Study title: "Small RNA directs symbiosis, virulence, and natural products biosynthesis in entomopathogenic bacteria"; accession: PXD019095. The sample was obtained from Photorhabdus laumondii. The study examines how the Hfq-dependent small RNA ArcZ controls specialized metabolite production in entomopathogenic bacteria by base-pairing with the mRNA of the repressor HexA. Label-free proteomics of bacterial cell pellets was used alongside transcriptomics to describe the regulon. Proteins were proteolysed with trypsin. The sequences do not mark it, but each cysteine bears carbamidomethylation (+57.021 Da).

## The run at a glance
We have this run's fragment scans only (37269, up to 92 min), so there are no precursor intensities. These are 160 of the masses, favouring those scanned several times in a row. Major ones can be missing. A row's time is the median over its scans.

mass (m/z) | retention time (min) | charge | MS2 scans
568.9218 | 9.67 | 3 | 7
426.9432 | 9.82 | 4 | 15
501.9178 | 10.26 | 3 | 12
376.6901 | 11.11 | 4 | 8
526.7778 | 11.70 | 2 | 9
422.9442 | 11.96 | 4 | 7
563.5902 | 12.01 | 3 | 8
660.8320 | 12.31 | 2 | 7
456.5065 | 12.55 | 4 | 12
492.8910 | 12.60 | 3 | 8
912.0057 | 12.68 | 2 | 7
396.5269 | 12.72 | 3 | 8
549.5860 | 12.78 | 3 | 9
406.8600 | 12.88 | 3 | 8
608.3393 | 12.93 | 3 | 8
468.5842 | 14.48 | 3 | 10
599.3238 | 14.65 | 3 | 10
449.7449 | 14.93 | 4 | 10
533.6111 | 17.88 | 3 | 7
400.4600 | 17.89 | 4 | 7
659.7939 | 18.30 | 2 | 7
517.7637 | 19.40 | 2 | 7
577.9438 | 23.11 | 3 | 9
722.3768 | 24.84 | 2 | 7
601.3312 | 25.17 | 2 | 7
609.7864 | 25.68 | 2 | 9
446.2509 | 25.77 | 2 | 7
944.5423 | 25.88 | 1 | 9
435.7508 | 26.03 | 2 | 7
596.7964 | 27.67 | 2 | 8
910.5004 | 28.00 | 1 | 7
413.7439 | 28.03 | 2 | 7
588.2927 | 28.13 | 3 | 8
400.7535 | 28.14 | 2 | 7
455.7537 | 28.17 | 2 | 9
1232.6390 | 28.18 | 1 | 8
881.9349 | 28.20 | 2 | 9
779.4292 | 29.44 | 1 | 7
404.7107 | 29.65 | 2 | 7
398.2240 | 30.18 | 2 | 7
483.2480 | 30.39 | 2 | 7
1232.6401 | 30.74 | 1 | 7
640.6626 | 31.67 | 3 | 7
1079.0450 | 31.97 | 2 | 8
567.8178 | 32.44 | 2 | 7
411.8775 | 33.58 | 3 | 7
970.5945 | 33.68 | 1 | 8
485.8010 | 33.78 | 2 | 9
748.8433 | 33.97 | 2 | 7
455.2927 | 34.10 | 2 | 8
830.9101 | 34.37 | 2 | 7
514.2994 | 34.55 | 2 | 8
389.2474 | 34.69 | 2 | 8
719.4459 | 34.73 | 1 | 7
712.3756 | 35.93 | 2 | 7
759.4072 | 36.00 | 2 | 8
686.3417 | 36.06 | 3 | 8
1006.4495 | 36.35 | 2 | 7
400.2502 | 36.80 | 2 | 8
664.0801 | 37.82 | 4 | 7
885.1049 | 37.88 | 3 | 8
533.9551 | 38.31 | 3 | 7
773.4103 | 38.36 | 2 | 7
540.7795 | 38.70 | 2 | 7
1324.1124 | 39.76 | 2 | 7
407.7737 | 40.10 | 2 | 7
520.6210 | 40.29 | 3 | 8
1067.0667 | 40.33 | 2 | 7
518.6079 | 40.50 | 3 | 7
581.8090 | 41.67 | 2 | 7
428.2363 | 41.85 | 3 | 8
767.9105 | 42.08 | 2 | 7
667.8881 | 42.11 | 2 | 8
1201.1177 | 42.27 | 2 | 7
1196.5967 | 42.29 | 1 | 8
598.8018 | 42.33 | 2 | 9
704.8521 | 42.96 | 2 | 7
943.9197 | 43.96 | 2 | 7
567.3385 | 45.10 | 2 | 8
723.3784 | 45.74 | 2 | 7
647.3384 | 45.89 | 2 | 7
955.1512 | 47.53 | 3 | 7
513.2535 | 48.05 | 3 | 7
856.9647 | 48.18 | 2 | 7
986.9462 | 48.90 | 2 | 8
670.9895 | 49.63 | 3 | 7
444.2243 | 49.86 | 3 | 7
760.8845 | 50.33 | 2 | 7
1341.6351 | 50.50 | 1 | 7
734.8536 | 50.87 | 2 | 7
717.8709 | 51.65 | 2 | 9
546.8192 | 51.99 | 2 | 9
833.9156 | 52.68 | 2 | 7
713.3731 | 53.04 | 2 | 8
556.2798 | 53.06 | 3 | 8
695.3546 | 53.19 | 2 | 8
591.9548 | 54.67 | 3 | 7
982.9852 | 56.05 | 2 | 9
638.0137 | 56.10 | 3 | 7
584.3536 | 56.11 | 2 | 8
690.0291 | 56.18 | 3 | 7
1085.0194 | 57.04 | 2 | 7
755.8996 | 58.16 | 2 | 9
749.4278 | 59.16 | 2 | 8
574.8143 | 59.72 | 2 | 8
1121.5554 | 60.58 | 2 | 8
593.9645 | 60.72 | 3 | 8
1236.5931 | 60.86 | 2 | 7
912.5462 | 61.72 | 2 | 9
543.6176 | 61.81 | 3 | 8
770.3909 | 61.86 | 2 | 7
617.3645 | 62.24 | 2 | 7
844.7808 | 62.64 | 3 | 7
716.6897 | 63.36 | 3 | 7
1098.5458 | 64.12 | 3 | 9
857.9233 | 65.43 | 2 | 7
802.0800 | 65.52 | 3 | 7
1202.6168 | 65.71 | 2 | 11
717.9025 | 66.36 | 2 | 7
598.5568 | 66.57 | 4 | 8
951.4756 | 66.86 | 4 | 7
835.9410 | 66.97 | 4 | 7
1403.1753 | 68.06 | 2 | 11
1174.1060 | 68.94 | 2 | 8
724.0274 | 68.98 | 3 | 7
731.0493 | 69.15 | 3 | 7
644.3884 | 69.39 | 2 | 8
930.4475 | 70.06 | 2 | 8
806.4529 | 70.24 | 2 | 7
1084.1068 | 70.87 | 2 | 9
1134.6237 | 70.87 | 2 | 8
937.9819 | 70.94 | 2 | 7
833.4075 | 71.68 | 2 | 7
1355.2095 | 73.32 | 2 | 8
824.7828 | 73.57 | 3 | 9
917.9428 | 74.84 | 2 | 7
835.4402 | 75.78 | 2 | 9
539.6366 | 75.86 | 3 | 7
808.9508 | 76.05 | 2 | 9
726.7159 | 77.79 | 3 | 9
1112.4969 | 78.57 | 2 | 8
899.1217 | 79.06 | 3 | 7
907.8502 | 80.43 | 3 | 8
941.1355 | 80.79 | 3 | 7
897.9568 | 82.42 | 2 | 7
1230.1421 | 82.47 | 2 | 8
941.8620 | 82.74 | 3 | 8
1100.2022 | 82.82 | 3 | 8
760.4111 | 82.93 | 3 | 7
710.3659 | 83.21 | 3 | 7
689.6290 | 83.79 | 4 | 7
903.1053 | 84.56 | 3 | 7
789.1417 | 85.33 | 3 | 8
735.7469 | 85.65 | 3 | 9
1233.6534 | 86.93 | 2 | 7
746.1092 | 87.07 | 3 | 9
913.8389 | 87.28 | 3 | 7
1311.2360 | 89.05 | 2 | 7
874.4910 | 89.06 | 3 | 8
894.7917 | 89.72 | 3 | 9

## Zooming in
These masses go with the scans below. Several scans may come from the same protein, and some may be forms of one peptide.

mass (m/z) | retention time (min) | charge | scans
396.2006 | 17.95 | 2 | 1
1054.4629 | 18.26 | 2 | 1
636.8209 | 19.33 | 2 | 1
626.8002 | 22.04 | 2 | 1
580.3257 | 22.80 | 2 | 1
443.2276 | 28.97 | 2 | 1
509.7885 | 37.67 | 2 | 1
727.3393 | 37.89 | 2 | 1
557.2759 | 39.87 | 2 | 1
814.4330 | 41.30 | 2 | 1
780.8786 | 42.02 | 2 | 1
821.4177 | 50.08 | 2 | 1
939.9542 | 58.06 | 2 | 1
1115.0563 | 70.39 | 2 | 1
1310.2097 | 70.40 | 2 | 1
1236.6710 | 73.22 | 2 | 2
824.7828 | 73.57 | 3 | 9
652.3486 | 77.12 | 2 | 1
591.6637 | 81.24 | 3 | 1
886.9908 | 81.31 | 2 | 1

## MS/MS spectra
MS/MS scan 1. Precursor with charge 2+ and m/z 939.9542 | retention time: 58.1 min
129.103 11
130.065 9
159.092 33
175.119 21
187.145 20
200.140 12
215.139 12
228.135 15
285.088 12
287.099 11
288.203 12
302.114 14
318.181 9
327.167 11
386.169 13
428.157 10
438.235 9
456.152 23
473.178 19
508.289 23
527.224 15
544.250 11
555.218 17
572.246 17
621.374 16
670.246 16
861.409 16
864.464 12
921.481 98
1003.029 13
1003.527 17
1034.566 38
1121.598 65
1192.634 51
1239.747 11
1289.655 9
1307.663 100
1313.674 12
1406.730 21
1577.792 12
Ranked matches:
1. WDGNVDASIGNELGYLR 0.99
From: Photorhabdus luminescens subsp. laumondii TTO1 complete genome segment 12/17 (plu3519, Q7N1F7)
Peak identities: W immonium = 159.092 | y1 = 175.119 | DGN internal = 287.099 | y2 = 288.203 | b2 = 302.114 | DGNV internal = 386.169 | b4-NH3 = 456.152 | b4 = 473.178 | y4 = 508.289 | a5 = 544.250 | b5-NH3 = 555.218 | b5 = 572.246 | y5 = 621.374 | b6-NH3 = 670.246 | y7 = 864.464 | y8 = 921.481 | y9 = 1034.566 | y10 = 1121.598 | y11 = 1192.634 | y12-H2O = 1289.655 | y12 = 1307.663 | y13 = 1406.730 | y15 = 1577.792

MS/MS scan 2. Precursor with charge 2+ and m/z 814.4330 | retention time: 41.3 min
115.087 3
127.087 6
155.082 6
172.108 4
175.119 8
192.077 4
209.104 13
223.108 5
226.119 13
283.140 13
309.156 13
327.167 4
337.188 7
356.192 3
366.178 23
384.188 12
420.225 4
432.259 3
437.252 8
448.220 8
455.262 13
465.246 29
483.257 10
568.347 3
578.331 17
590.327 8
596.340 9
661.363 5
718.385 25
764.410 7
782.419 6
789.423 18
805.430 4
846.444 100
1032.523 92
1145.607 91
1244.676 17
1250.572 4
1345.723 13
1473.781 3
Ranked matches:
1. GPQTVLWGAGASAGTVR 0.99
From: Photorhabdus luminescens subsp. laumondii TTO1 complete genome segment 12/17 (plu3519, Q7N1F7)
Peak identities: a2 = 127.087 | b2 = 155.082 | y1 = 175.119 | PQ internal = 226.119 | b3 = 283.140 | PQT-H2O internal = 309.156 | PQT internal = 327.167 | a4 = 356.192 | b4-H2O = 366.178 | b4 = 384.188 | y4 = 432.259 | a5 = 455.262 | b5-H2O = 465.246 | b5 = 483.257 | a6 = 568.347 | b6-H2O = 578.331 | y6 = 590.327 | b6 = 596.340 | y7 = 661.363 | y8 = 718.385 | b7-H2O = 764.410 | b7 = 782.419 | y9 = 789.423 | precursor-H2O²⁺ = 805.430 | y10 = 846.444 | y11 = 1032.523 | y12 = 1145.607 | y13 = 1244.676 | y14 = 1345.723 | y15 = 1473.781

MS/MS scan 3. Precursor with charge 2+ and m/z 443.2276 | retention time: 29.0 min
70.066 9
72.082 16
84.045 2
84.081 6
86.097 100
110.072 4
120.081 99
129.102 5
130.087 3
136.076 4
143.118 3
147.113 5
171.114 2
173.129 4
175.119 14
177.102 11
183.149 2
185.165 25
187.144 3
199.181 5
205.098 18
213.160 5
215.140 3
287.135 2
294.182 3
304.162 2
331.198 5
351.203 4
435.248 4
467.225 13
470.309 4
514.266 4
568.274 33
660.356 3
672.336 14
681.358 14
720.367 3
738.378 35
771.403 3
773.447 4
Ranked matches:
1. FGLTYER 0.99
From: Photorhabdus luminescens subsp. laumondii TTO1 complete genome segment 12/17 (plu3519, Q7N1F7)
Peak identities: E-H2O immonium = 84.045 | L/I immonium = 86.097 | F immonium = 120.081 | Y immonium = 136.076 | GL-CO internal = 143.118 | GL internal = 171.114 | y1 = 175.119 | a2 = 177.102 | LT-CO internal = 187.144 | b2 = 205.098 | LT internal = 215.140 | y2-NH3 = 287.135 | y2 = 304.162 | y3 = 467.225 | y4 = 568.274 | y5 = 681.358 | y6-H2O = 720.367 | y6 = 738.378

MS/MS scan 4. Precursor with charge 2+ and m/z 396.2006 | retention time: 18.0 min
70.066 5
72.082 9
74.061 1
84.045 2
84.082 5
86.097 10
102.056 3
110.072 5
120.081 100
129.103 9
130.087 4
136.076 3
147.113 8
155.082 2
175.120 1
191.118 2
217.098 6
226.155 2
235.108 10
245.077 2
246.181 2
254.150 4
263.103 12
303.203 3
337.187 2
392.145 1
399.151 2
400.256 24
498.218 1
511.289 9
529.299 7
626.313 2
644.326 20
Ranked matches:
1. FDEPGVK 0.99
From: Photorhabdus luminescens subsp. laumondii TTO1 complete genome segment 12/17 (plu3519, Q7N1F7)
Peak identities: P immonium = 70.066 | V immonium = 72.082 | E-H2O immonium = 84.045 | K-NH3 immonium = 84.082 | E immonium = 102.056 | F immonium = 120.081 | y1-H2O = 129.103 | y1-NH3 = 130.087 | y1 = 147.113 | PG internal = 155.082 | a2 = 235.108 | DE internal = 245.077 | y2 = 246.181 | PGV internal = 254.150 | b2 = 263.103 | y3 = 303.203 | b3 = 392.145 | DEPG internal = 399.151 | y4 = 400.256 | y5-H2O = 511.289 | y5 = 529.299 | y6-H2O = 626.313 | y6 = 644.326

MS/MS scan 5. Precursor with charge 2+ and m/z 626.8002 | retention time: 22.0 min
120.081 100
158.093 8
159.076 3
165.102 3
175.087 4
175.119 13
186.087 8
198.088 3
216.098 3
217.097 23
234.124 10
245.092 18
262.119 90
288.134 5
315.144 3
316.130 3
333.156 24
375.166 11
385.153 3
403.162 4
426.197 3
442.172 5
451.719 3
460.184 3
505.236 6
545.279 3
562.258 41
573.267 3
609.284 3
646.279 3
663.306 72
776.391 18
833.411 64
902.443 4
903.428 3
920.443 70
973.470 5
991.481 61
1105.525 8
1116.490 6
Ranked matches:
1. FNASGLTGSNER 0.99
From: Photorhabdus luminescens subsp. laumondii TTO1 complete genome segment 12/17 (plu3519, Q7N1F7)
Peak identities: F immonium = 120.081 | y1-NH3 = 158.093 | AS internal = 159.076 | y1 = 175.119 | NA internal = 186.087 | ASG-H2O internal = 198.088 | ASG internal = 216.098 | a2 = 234.124 | b2-NH3 = 245.092 | b2 = 262.119 | b3-H2O = 315.144 | b3-NH3 = 316.130 | b3 = 333.156 | b4-NH3 = 403.162 | y9-H2O²⁺ = 451.719 | b5-NH3 = 460.184 | y4 = 505.236 | y5 = 562.258 | b6-NH3 = 573.267 | y6-NH3 = 646.279 | y6 = 663.306 | y7 = 776.391 | y8 = 833.411 | y9 = 920.443 | y10-H2O = 973.470 | y10 = 991.481 | y11 = 1105.525

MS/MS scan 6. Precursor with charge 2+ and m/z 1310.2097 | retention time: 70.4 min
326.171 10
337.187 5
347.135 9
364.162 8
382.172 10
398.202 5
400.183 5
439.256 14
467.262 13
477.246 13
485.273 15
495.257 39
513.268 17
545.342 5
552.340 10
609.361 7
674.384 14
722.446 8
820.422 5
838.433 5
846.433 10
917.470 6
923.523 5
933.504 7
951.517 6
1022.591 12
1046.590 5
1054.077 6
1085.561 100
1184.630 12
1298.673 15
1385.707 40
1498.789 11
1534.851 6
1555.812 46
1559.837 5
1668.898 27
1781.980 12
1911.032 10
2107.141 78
Ranked matches: unknown

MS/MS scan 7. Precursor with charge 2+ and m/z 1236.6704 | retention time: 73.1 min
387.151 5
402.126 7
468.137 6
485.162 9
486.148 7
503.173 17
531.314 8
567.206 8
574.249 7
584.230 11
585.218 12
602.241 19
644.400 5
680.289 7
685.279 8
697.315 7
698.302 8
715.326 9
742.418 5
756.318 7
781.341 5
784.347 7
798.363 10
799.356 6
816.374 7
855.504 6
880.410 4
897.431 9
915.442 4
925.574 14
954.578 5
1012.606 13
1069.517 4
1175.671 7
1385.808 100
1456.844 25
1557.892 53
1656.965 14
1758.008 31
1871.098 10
Ranked matches:
1. TNDGDVITVTAPLYSPLAIVTSPK 0.99
From: Photorhabdus luminescens subsp. laumondii TTO1 complete genome segment 12/17 (plu3519, Q7N1F7)
Peak identities: DGDV internal = 387.151 | NDGD internal = 402.126 | b5-H2O = 485.162 | b5-NH3 = 486.148 | b5 = 503.173 | y5 = 531.314 | a6 = 574.249 | b6-H2O = 584.230 | b6-NH3 = 585.218 | b6 = 602.241 | y6 = 644.400 | b7-H2O = 697.315 | b7-NH3 = 698.302 | b7 = 715.326 | b8-H2O = 798.363 | b8-NH3 = 799.356 | b8 = 816.374 | b9-H2O = 897.431 | b9 = 915.442 | y9 = 925.574 | y10 = 1012.606 | b11-H2O = 1069.517 | y11 = 1175.671 | y13 = 1385.808 | y14 = 1456.844 | y15 = 1557.892 | y16 = 1656.965 | y17 = 1758.008 | y18 = 1871.098

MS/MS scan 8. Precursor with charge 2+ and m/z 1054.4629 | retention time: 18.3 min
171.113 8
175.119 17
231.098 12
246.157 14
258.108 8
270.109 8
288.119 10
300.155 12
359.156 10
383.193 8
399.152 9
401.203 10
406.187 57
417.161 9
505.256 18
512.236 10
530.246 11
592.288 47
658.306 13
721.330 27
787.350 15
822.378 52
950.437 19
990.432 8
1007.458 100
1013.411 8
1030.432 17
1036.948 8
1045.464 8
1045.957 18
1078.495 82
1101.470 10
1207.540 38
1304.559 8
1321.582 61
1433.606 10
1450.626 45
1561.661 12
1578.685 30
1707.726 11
Ranked matches: no confident match

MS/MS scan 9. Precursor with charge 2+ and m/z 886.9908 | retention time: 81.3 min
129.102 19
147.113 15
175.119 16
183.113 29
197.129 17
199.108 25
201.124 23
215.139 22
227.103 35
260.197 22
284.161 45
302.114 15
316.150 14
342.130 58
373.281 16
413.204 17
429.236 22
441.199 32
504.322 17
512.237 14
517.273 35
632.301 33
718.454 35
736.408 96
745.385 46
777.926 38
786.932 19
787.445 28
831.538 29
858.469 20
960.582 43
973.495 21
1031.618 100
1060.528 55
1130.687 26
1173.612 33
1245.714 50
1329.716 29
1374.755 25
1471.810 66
Ranked matches:
1. ISTPEDVAEITLMLLK 0.99
From: SDR family oxidoreductase (GPY51_00695, A0A6L9JEQ9)
Peak identities: y1-H2O = 129.102 | y1 = 147.113 | b2-H2O = 183.113 | IT-H2O internal = 197.129 | TP internal = 199.108 | b2 = 201.124 | IT internal = 215.139 | PE internal = 227.103 | y2 = 260.197 | b3-H2O = 284.161 | PED internal = 342.130 | y3 = 373.281 | PEDV internal = 441.199 | y4 = 504.322 | PEDVA internal = 512.237 | y6 = 718.454 | y13²⁺ = 736.408 | y14-H2O²⁺ = 777.926 | y14²⁺ = 786.932 | y14²⁺ iso1 = 787.445 | y7 = 831.538 | y8 = 960.582 | y9 = 1031.618 | y10 = 1130.687 | y11 = 1245.714 | y12 = 1374.755 | y13 = 1471.810

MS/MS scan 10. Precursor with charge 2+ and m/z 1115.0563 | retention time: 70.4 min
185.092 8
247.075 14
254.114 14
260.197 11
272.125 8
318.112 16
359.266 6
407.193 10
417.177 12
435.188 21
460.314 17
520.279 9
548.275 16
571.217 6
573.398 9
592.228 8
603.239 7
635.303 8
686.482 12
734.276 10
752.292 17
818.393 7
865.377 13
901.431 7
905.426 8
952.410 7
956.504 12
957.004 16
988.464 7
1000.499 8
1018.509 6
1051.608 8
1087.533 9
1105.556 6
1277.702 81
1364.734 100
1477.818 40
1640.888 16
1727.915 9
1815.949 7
Ranked matches:
1. MDAPSSYISPESYDLLTVIK 0.99
From: Photorhabdus luminescens subsp. laumondii TTO1 complete genome segment 12/17 (plu3519, Q7N1F7)
Peak identities: PS internal = 185.092 | b2 = 247.075 | PSS-H2O internal = 254.114 | y2 = 260.197 | PSS internal = 272.125 | b3 = 318.112 | y3 = 359.266 | PSSY internal = 435.188 | y4 = 460.314 | PSSYI internal = 548.275 | b6-H2O = 571.217 | y5 = 573.398 | PESYD internal = 592.228 | PSSYIS internal = 635.303 | y6 = 686.482 | b7-H2O = 734.276 | b7 = 752.292 | b8 = 865.377 | b9 = 952.410 | y17²⁺ = 956.504 | y17²⁺ iso1 = 957.004 | y9 = 1051.608 | y11 = 1277.702 | y12 = 1364.734 | y13 = 1477.818 | y14 = 1640.888 | y15 = 1727.915

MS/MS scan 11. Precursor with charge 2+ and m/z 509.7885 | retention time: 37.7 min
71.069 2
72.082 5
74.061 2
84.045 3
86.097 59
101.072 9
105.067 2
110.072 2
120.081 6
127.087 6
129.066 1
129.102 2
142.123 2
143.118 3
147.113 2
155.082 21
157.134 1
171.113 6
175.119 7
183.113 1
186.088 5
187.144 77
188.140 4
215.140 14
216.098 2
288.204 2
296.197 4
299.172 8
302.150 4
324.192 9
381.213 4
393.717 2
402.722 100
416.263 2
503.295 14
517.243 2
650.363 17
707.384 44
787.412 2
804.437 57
Ranked matches:
1. TIPGFSQIR 0.99
From: Photorhabdus luminescens subsp. laumondii TTO1 complete genome segment 12/17 (plu3519, Q7N1F7)
Peak identities: a1 = 74.061 | Q-NH3 immonium = 84.045 | L/I immonium = 86.097 | Q immonium = 101.072 | F immonium = 120.081 | PG-CO internal = 127.087 | PG internal = 155.082 | y1 = 175.119 | a2 = 187.144 | b2 = 215.140 | SQ internal = 216.098 | y2 = 288.204 | PGF internal = 302.150 | y7-H2O²⁺ = 393.717 | y7²⁺ = 402.722 | y3 = 416.263 | y4 = 503.295 | PGFSQ internal = 517.243 | y5 = 650.363 | y6 = 707.384 | y7-NH3 = 787.412 | y7 = 804.437

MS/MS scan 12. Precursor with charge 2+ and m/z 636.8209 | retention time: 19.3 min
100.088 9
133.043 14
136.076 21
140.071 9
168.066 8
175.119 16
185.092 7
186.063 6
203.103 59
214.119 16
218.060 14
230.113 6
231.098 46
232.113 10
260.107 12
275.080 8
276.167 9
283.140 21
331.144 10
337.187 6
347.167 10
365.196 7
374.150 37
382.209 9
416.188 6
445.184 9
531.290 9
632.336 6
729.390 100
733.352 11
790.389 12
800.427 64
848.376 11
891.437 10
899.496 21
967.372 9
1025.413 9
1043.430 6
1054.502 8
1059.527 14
Ranked matches:
1. VNCVAPGAVETR 0.99
From: SDR family oxidoreductase (GPY51_00695, A0A6L9JEQ9)
Peak identities: C(cam) immonium = 133.043 | y1 = 175.119 | ET-CO internal = 203.103 | b2 = 214.119 | ET internal = 231.098 | CV-CO internal = 232.113 | CV internal = 260.107 | NC internal = 275.080 | y2 = 276.167 | CVA internal = 331.144 | y7²⁺ = 365.196 | b3 = 374.150 | NCVA internal = 445.184 | y6 = 632.336 | y7 = 729.390 | y8 = 800.427 | y9 = 899.496 | y10 = 1059.527

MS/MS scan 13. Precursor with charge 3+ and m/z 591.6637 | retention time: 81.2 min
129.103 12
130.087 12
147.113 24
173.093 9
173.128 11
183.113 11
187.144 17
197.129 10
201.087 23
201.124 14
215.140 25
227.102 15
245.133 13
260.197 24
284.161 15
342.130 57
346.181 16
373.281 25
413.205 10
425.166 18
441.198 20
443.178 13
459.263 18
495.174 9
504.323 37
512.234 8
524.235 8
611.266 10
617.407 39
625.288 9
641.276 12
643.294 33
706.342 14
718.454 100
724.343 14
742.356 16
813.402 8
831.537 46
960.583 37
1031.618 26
The same neutral mass as scan 9, at another charge and at about the same time. Recurring here: scan 9's y1, y2, y3, y4, y6, y7, y8 and y9.
Ranked matches:
1. ISTPEDVAEITLMLLK 0.99
From: SDR family oxidoreductase (GPY51_00695, A0A6L9JEQ9)
Peak identities: y1-H2O = 129.103 | y1-NH3 = 130.087 | y1 = 147.113 | AE-CO internal = 173.093 | a2 = 173.128 | b2-H2O = 183.113 | y3²⁺ = 187.144 | IT-H2O internal = 197.129 | AE internal = 201.087 | b2 = 201.124 | IT internal = 215.140 | PE internal = 227.102 | LM internal = 245.133 | y2 = 260.197 | b3-H2O = 284.161 | PED internal = 342.130 | TLM internal = 346.181 | y3 = 373.281 | PEDV internal = 441.198 | TPED internal = 443.178 | ITLM internal = 459.263 | y4 = 504.323 | PEDVA internal = 512.234 | y5 = 617.407 | b6-H2O = 625.288 | PEDVAE internal = 641.276 | b6 = 643.294 | y6 = 718.454 | b7 = 742.356 | b8 = 813.402 | y7 = 831.537 | y8 = 960.583 | y9 = 1031.618

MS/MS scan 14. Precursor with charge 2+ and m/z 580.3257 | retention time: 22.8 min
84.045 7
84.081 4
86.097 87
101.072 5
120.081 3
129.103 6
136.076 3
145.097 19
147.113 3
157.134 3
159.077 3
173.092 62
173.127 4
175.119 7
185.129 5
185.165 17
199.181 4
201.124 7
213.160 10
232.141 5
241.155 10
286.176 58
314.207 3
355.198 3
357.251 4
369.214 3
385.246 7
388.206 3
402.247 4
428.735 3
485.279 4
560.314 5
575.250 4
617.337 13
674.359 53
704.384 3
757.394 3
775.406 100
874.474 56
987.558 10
Ranked matches:
1. TAIVTGGGTGIGR 0.99
From: SDR family oxidoreductase (GPY51_00695, A0A6L9JEQ9)
Peak identities: L/I immonium = 86.097 | a2 = 145.097 | AI-CO internal = 157.134 | TG internal = 159.077 | b2 = 173.092 | VT-CO internal = 173.127 | y1 = 175.119 | AI internal = 185.129 | IV-CO internal = 185.165 | VT internal = 201.124 | IV internal = 213.160 | y2 = 232.141 | b3 = 286.176 | IVT internal = 314.207 | a4 = 357.251 | b4 = 385.246 | y9²⁺ = 388.206 | y4 = 402.247 | y10-H2O²⁺ = 428.735 | y5-H2O = 485.279 | y6 = 560.314 | y7 = 617.337 | y8 = 674.359 | y9-H2O = 757.394 | y9 = 775.406 | y10 = 874.474 | y11 = 987.558

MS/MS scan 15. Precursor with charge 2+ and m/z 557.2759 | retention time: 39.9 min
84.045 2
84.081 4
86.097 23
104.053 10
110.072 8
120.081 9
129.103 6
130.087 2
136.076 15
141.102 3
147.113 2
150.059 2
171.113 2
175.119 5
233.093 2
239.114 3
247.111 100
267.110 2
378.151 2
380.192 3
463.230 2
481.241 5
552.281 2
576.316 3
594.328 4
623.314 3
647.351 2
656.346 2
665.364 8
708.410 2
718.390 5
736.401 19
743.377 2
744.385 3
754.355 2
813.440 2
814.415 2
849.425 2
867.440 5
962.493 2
Ranked matches:
1. LEHTLAAMPM 0.99
From: Photorhabdus luminescens subsp. laumondii TTO1 complete genome segment 12/17 (plu3519, Q7N1F7)
Peak identities: E-H2O immonium = 84.045 | L/I immonium = 86.097 | M immonium = 104.053 | H immonium = 110.072 | y1 = 150.059 | HT internal = 239.114 | y2 = 247.111 | EH internal = 267.110 | y3 = 378.151 | b3 = 380.192 | b4-H2O = 463.230 | b4 = 481.241 | b5-H2O = 576.316 | b5 = 594.328 | b6-H2O = 647.351 | b6 = 665.364 | a7 = 708.410 | b7-H2O = 718.390 | b7 = 736.401 | b8-H2O = 849.425 | b8 = 867.440

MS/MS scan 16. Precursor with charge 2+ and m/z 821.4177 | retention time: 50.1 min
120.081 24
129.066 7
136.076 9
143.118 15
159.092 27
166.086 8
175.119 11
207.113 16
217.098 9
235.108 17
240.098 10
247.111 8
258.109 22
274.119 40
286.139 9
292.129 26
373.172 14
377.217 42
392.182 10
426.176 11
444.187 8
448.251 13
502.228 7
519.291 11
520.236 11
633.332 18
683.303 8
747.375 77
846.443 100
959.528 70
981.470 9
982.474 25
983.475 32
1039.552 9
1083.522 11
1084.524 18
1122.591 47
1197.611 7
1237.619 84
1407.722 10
Ranked matches:
1. FSGIDYLVNNAATTR 0.99
From: SDR family oxidoreductase (GPY51_00695, A0A6L9JEQ9)
Peak identities: F immonium = 120.081 | Y immonium = 136.076 | y1 = 175.119 | a2 = 207.113 | b2-H2O = 217.098 | b2 = 235.108 | b3-H2O = 274.119 | GID internal = 286.139 | b3 = 292.129 | SGID internal = 373.172 | y3 = 377.217 | IDY internal = 392.182 | y4 = 448.251 | b5-H2O = 502.228 | y5 = 519.291 | b5 = 520.236 | y6 = 633.332 | b6 = 683.303 | y7 = 747.375 | y8 = 846.443 | y9 = 959.528 | y10 = 1122.591 | y11 = 1237.619 | y13 = 1407.722

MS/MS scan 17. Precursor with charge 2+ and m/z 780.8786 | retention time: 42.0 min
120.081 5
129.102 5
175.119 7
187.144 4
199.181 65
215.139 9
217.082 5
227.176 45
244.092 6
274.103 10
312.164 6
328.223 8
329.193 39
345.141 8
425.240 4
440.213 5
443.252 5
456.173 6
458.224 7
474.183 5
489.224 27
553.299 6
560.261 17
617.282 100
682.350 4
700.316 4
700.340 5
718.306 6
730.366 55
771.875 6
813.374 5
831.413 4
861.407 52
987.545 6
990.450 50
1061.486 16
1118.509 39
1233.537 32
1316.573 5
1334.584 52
Ranked matches:
1. LLTDGAEMLGACPGR 0.99
From: Photorhabdus luminescens subsp. laumondii TTO1 complete genome segment 12/17 (plu3519, Q7N1F7)
Peak identities: y1 = 175.119 | LT-CO internal = 187.144 | a2 = 199.181 | LT internal = 215.139 | TD internal = 217.082 | b2 = 227.176 | DGA internal = 244.092 | TDG internal = 274.103 | y3-NH3 = 312.164 | b3 = 328.223 | y3 = 329.193 | TDGA internal = 345.141 | b4-H2O = 425.240 | b4 = 443.252 | y4 = 489.224 | b6-H2O = 553.299 | y5 = 560.261 | y6 = 617.282 | y7 = 730.366 | precursor-H2O²⁺ = 771.875 | b8-H2O = 813.374 | y8 = 861.407 | y9 = 990.450 | y10 = 1061.486 | y11 = 1118.509 | y12 = 1233.537 | y13-H2O = 1316.573 | y13 = 1334.584

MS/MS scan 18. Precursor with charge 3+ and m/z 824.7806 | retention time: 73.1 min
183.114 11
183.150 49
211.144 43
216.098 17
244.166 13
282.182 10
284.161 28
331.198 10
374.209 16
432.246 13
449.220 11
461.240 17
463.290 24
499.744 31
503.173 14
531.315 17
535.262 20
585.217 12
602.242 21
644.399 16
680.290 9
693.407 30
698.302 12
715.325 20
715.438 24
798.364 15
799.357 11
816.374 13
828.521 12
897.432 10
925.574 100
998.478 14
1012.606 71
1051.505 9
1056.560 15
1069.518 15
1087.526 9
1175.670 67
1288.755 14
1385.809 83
The same neutral mass as scan 7, at another charge and at about the same time. Shared peaks include scan 7's b7, b8, y5, y6, y9, y10, y11 and y13.
Ranked matches:
1. TNDGDVITVTAPLYSPLAIVTSPK 0.99
From: Photorhabdus luminescens subsp. laumondii TTO1 complete genome segment 12/17 (plu3519, Q7N1F7)
Peak identities: PL-CO internal = 183.150 | PL internal = 211.144 | b2 = 216.098 | y2 = 244.166 | APL internal = 282.182 | y3 = 331.198 | PLY internal = 374.209 | y4 = 432.246 | PLYS internal = 461.240 | y9²⁺ = 463.290 | b5 = 503.173 | y5 = 531.315 | b6-NH3 = 585.217 | b6 = 602.242 | y6 = 644.399 | y13²⁺ = 693.407 | b7-NH3 = 698.302 | b7 = 715.325 | y7 = 715.438 | b8-H2O = 798.364 | b8-H2O iso1 = 799.357 | b8 = 816.374 | y8 = 828.521 | b9-H2O = 897.432 | y9 = 925.574 | b10-H2O = 998.478 | y10 = 1012.606 | b11-H2O = 1069.518 | b11 = 1087.526 | y11 = 1175.670 | y12 = 1288.755 | y13 = 1385.809

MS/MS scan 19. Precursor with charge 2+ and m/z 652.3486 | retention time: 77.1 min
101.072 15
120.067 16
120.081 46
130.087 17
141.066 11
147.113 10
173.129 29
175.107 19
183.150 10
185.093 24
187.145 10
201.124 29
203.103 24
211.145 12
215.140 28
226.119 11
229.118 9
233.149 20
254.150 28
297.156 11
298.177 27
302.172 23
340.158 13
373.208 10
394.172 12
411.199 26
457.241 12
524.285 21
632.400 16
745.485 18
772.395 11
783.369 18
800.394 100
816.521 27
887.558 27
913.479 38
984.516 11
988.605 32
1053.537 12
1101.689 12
Ranked matches:
1. NPQALEFLASLT 0.99
From: Helix-turn-helix domain-containing protein (GPY51_06175, A0A6L9JH22)
Peak identities: Q immonium = 101.072 | y1 = 120.067 | F immonium = 120.081 | SL-CO internal = 173.129 | SL internal = 201.124 | y2-H2O = 215.140 | PQ internal = 226.119 | y2 = 233.149 | PQA internal = 297.156 | y3-H2O = 302.172 | b3 = 340.158 | y4-H2O = 373.208 | b4-NH3 = 394.172 | b4 = 411.199 | b5 = 524.285 | a7 = 772.395 | b7-NH3 = 783.369 | b7 = 800.394 | b8 = 913.479 | b9 = 984.516 | b10-H2O = 1053.537
Further peaks fit a co-eluting peptide: TTLTAAITTVLAK [z=2] - y1 = 147.113 | b2 = 203.103 | y6 = 632.400 | y7 = 745.485 | y8 = 816.521 | y9 = 887.558 | y10 = 988.605 | y11 = 1101.689

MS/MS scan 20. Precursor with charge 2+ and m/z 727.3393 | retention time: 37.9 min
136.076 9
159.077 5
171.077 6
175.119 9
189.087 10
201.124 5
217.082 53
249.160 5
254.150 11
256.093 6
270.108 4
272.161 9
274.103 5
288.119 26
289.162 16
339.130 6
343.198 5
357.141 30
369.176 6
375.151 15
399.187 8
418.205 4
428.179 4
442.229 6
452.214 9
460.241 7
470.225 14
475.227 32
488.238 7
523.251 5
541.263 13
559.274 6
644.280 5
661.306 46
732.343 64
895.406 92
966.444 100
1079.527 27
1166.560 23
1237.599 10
Ranked matches:
1. TDASLAYAWGENR 0.99
From: Photorhabdus luminescens subsp. laumondii TTO1 complete genome segment 12/17 (plu3519, Q7N1F7)
Peak identities: Y immonium = 136.076 | AS internal = 159.077 | y1 = 175.119 | a2 = 189.087 | SL internal = 201.124 | b2 = 217.082 | ASL-H2O internal = 254.150 | DAS-H2O internal = 256.093 | b3-H2O = 270.108 | ASL internal = 272.161 | DAS internal = 274.103 | b3 = 288.119 | y2 = 289.162 | ASLA internal = 343.198 | b4-H2O = 357.141 | b4 = 375.151 | y3 = 418.205 | a5 = 460.241 | b5-H2O = 470.225 | y4 = 475.227 | b5 = 488.238 | b6-H2O = 541.263 | b6 = 559.274 | y5-NH3 = 644.280 | y5 = 661.306 | y6 = 732.343 | y7 = 895.406 | y8 = 966.444 | y9 = 1079.527 | y10 = 1166.560 | y11 = 1237.599

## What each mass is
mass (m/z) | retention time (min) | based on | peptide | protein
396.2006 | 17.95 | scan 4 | FDEPGVK | Photorhabdus luminescens subsp. laumondii TTO1 complete genome segment 12/17 (Q7N1F7)
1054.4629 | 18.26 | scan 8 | unlabelled | -
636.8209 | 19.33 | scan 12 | VNCVAPGAVETR | SDR family oxidoreductase (A0A6L9JEQ9)
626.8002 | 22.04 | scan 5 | FNASGLTGSNER | Photorhabdus luminescens subsp. laumondii TTO1 complete genome segment 12/17 (Q7N1F7)
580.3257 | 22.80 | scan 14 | TAIVTGGGTGIGR | SDR family oxidoreductase (A0A6L9JEQ9)
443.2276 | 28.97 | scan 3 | FGLTYER | Photorhabdus luminescens subsp. laumondii TTO1 complete genome segment 12/17 (Q7N1F7)
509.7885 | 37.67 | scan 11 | TIPGFSQIR | Photorhabdus luminescens subsp. laumondii TTO1 complete genome segment 12/17 (Q7N1F7)
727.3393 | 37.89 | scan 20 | TDASLAYAWGENR | Photorhabdus luminescens subsp. laumondii TTO1 complete genome segment 12/17 (Q7N1F7)
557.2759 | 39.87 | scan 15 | LEHTLAAMPM | Photorhabdus luminescens subsp. laumondii TTO1 complete genome segment 12/17 (Q7N1F7)
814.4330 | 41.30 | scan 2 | GPQTVLWGAGASAGTVR | Photorhabdus luminescens subsp. laumondii TTO1 complete genome segment 12/17 (Q7N1F7)
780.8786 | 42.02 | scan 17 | LLTDGAEMLGACPGR | Photorhabdus luminescens subsp. laumondii TTO1 complete genome segment 12/17 (Q7N1F7)
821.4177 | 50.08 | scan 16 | FSGIDYLVNNAATTR | SDR family oxidoreductase (A0A6L9JEQ9)
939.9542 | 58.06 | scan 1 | WDGNVDASIGNELGYLR | Photorhabdus luminescens subsp. laumondii TTO1 complete genome segment 12/17 (Q7N1F7)
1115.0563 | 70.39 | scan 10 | MDAPSSYISPESYDLLTVIK | Photorhabdus luminescens subsp. laumondii TTO1 complete genome segment 12/17 (Q7N1F7)
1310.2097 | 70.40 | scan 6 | unlabelled | -
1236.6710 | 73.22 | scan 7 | TNDGDVITVTAPLYSPLAIVTSPK | Photorhabdus luminescens subsp. laumondii TTO1 complete genome segment 12/17 (Q7N1F7)
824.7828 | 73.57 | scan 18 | TNDGDVITVTAPLYSPLAIVTSPK | Photorhabdus luminescens subsp. laumondii TTO1 complete genome segment 12/17 (Q7N1F7)
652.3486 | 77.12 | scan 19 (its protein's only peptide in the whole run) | NPQALEFLASLT | Helix-turn-helix domain-containing protein (A0A6L9JH22) (rests on one peptide)
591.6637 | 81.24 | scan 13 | ISTPEDVAEITLMLLK | SDR family oxidoreductase (A0A6L9JEQ9)
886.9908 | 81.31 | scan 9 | ISTPEDVAEITLMLLK | SDR family oxidoreductase (A0A6L9JEQ9)

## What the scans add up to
- Scans 1, 2, 3, 4, 5, 7, 10, 11, 15, 17, 18 and 20: 11 peptides of Photorhabdus luminescens subsp. laumondii TTO1 complete genome segment 12/17 (plu3519, Q7N1F7). These scans cover residues 29-52, 69-77, 97-148, 156-191, 426-435, 542-554 and 570-576 of its 676 residues.
- Scans 9, 12, 13, 14 and 16: 4 peptides of SDR family oxidoreductase (GPY51_00695, A0A6L9JEQ9). These scans cover residues 9-21, 83-97, 184-195 and 216-231 of its 248 residues.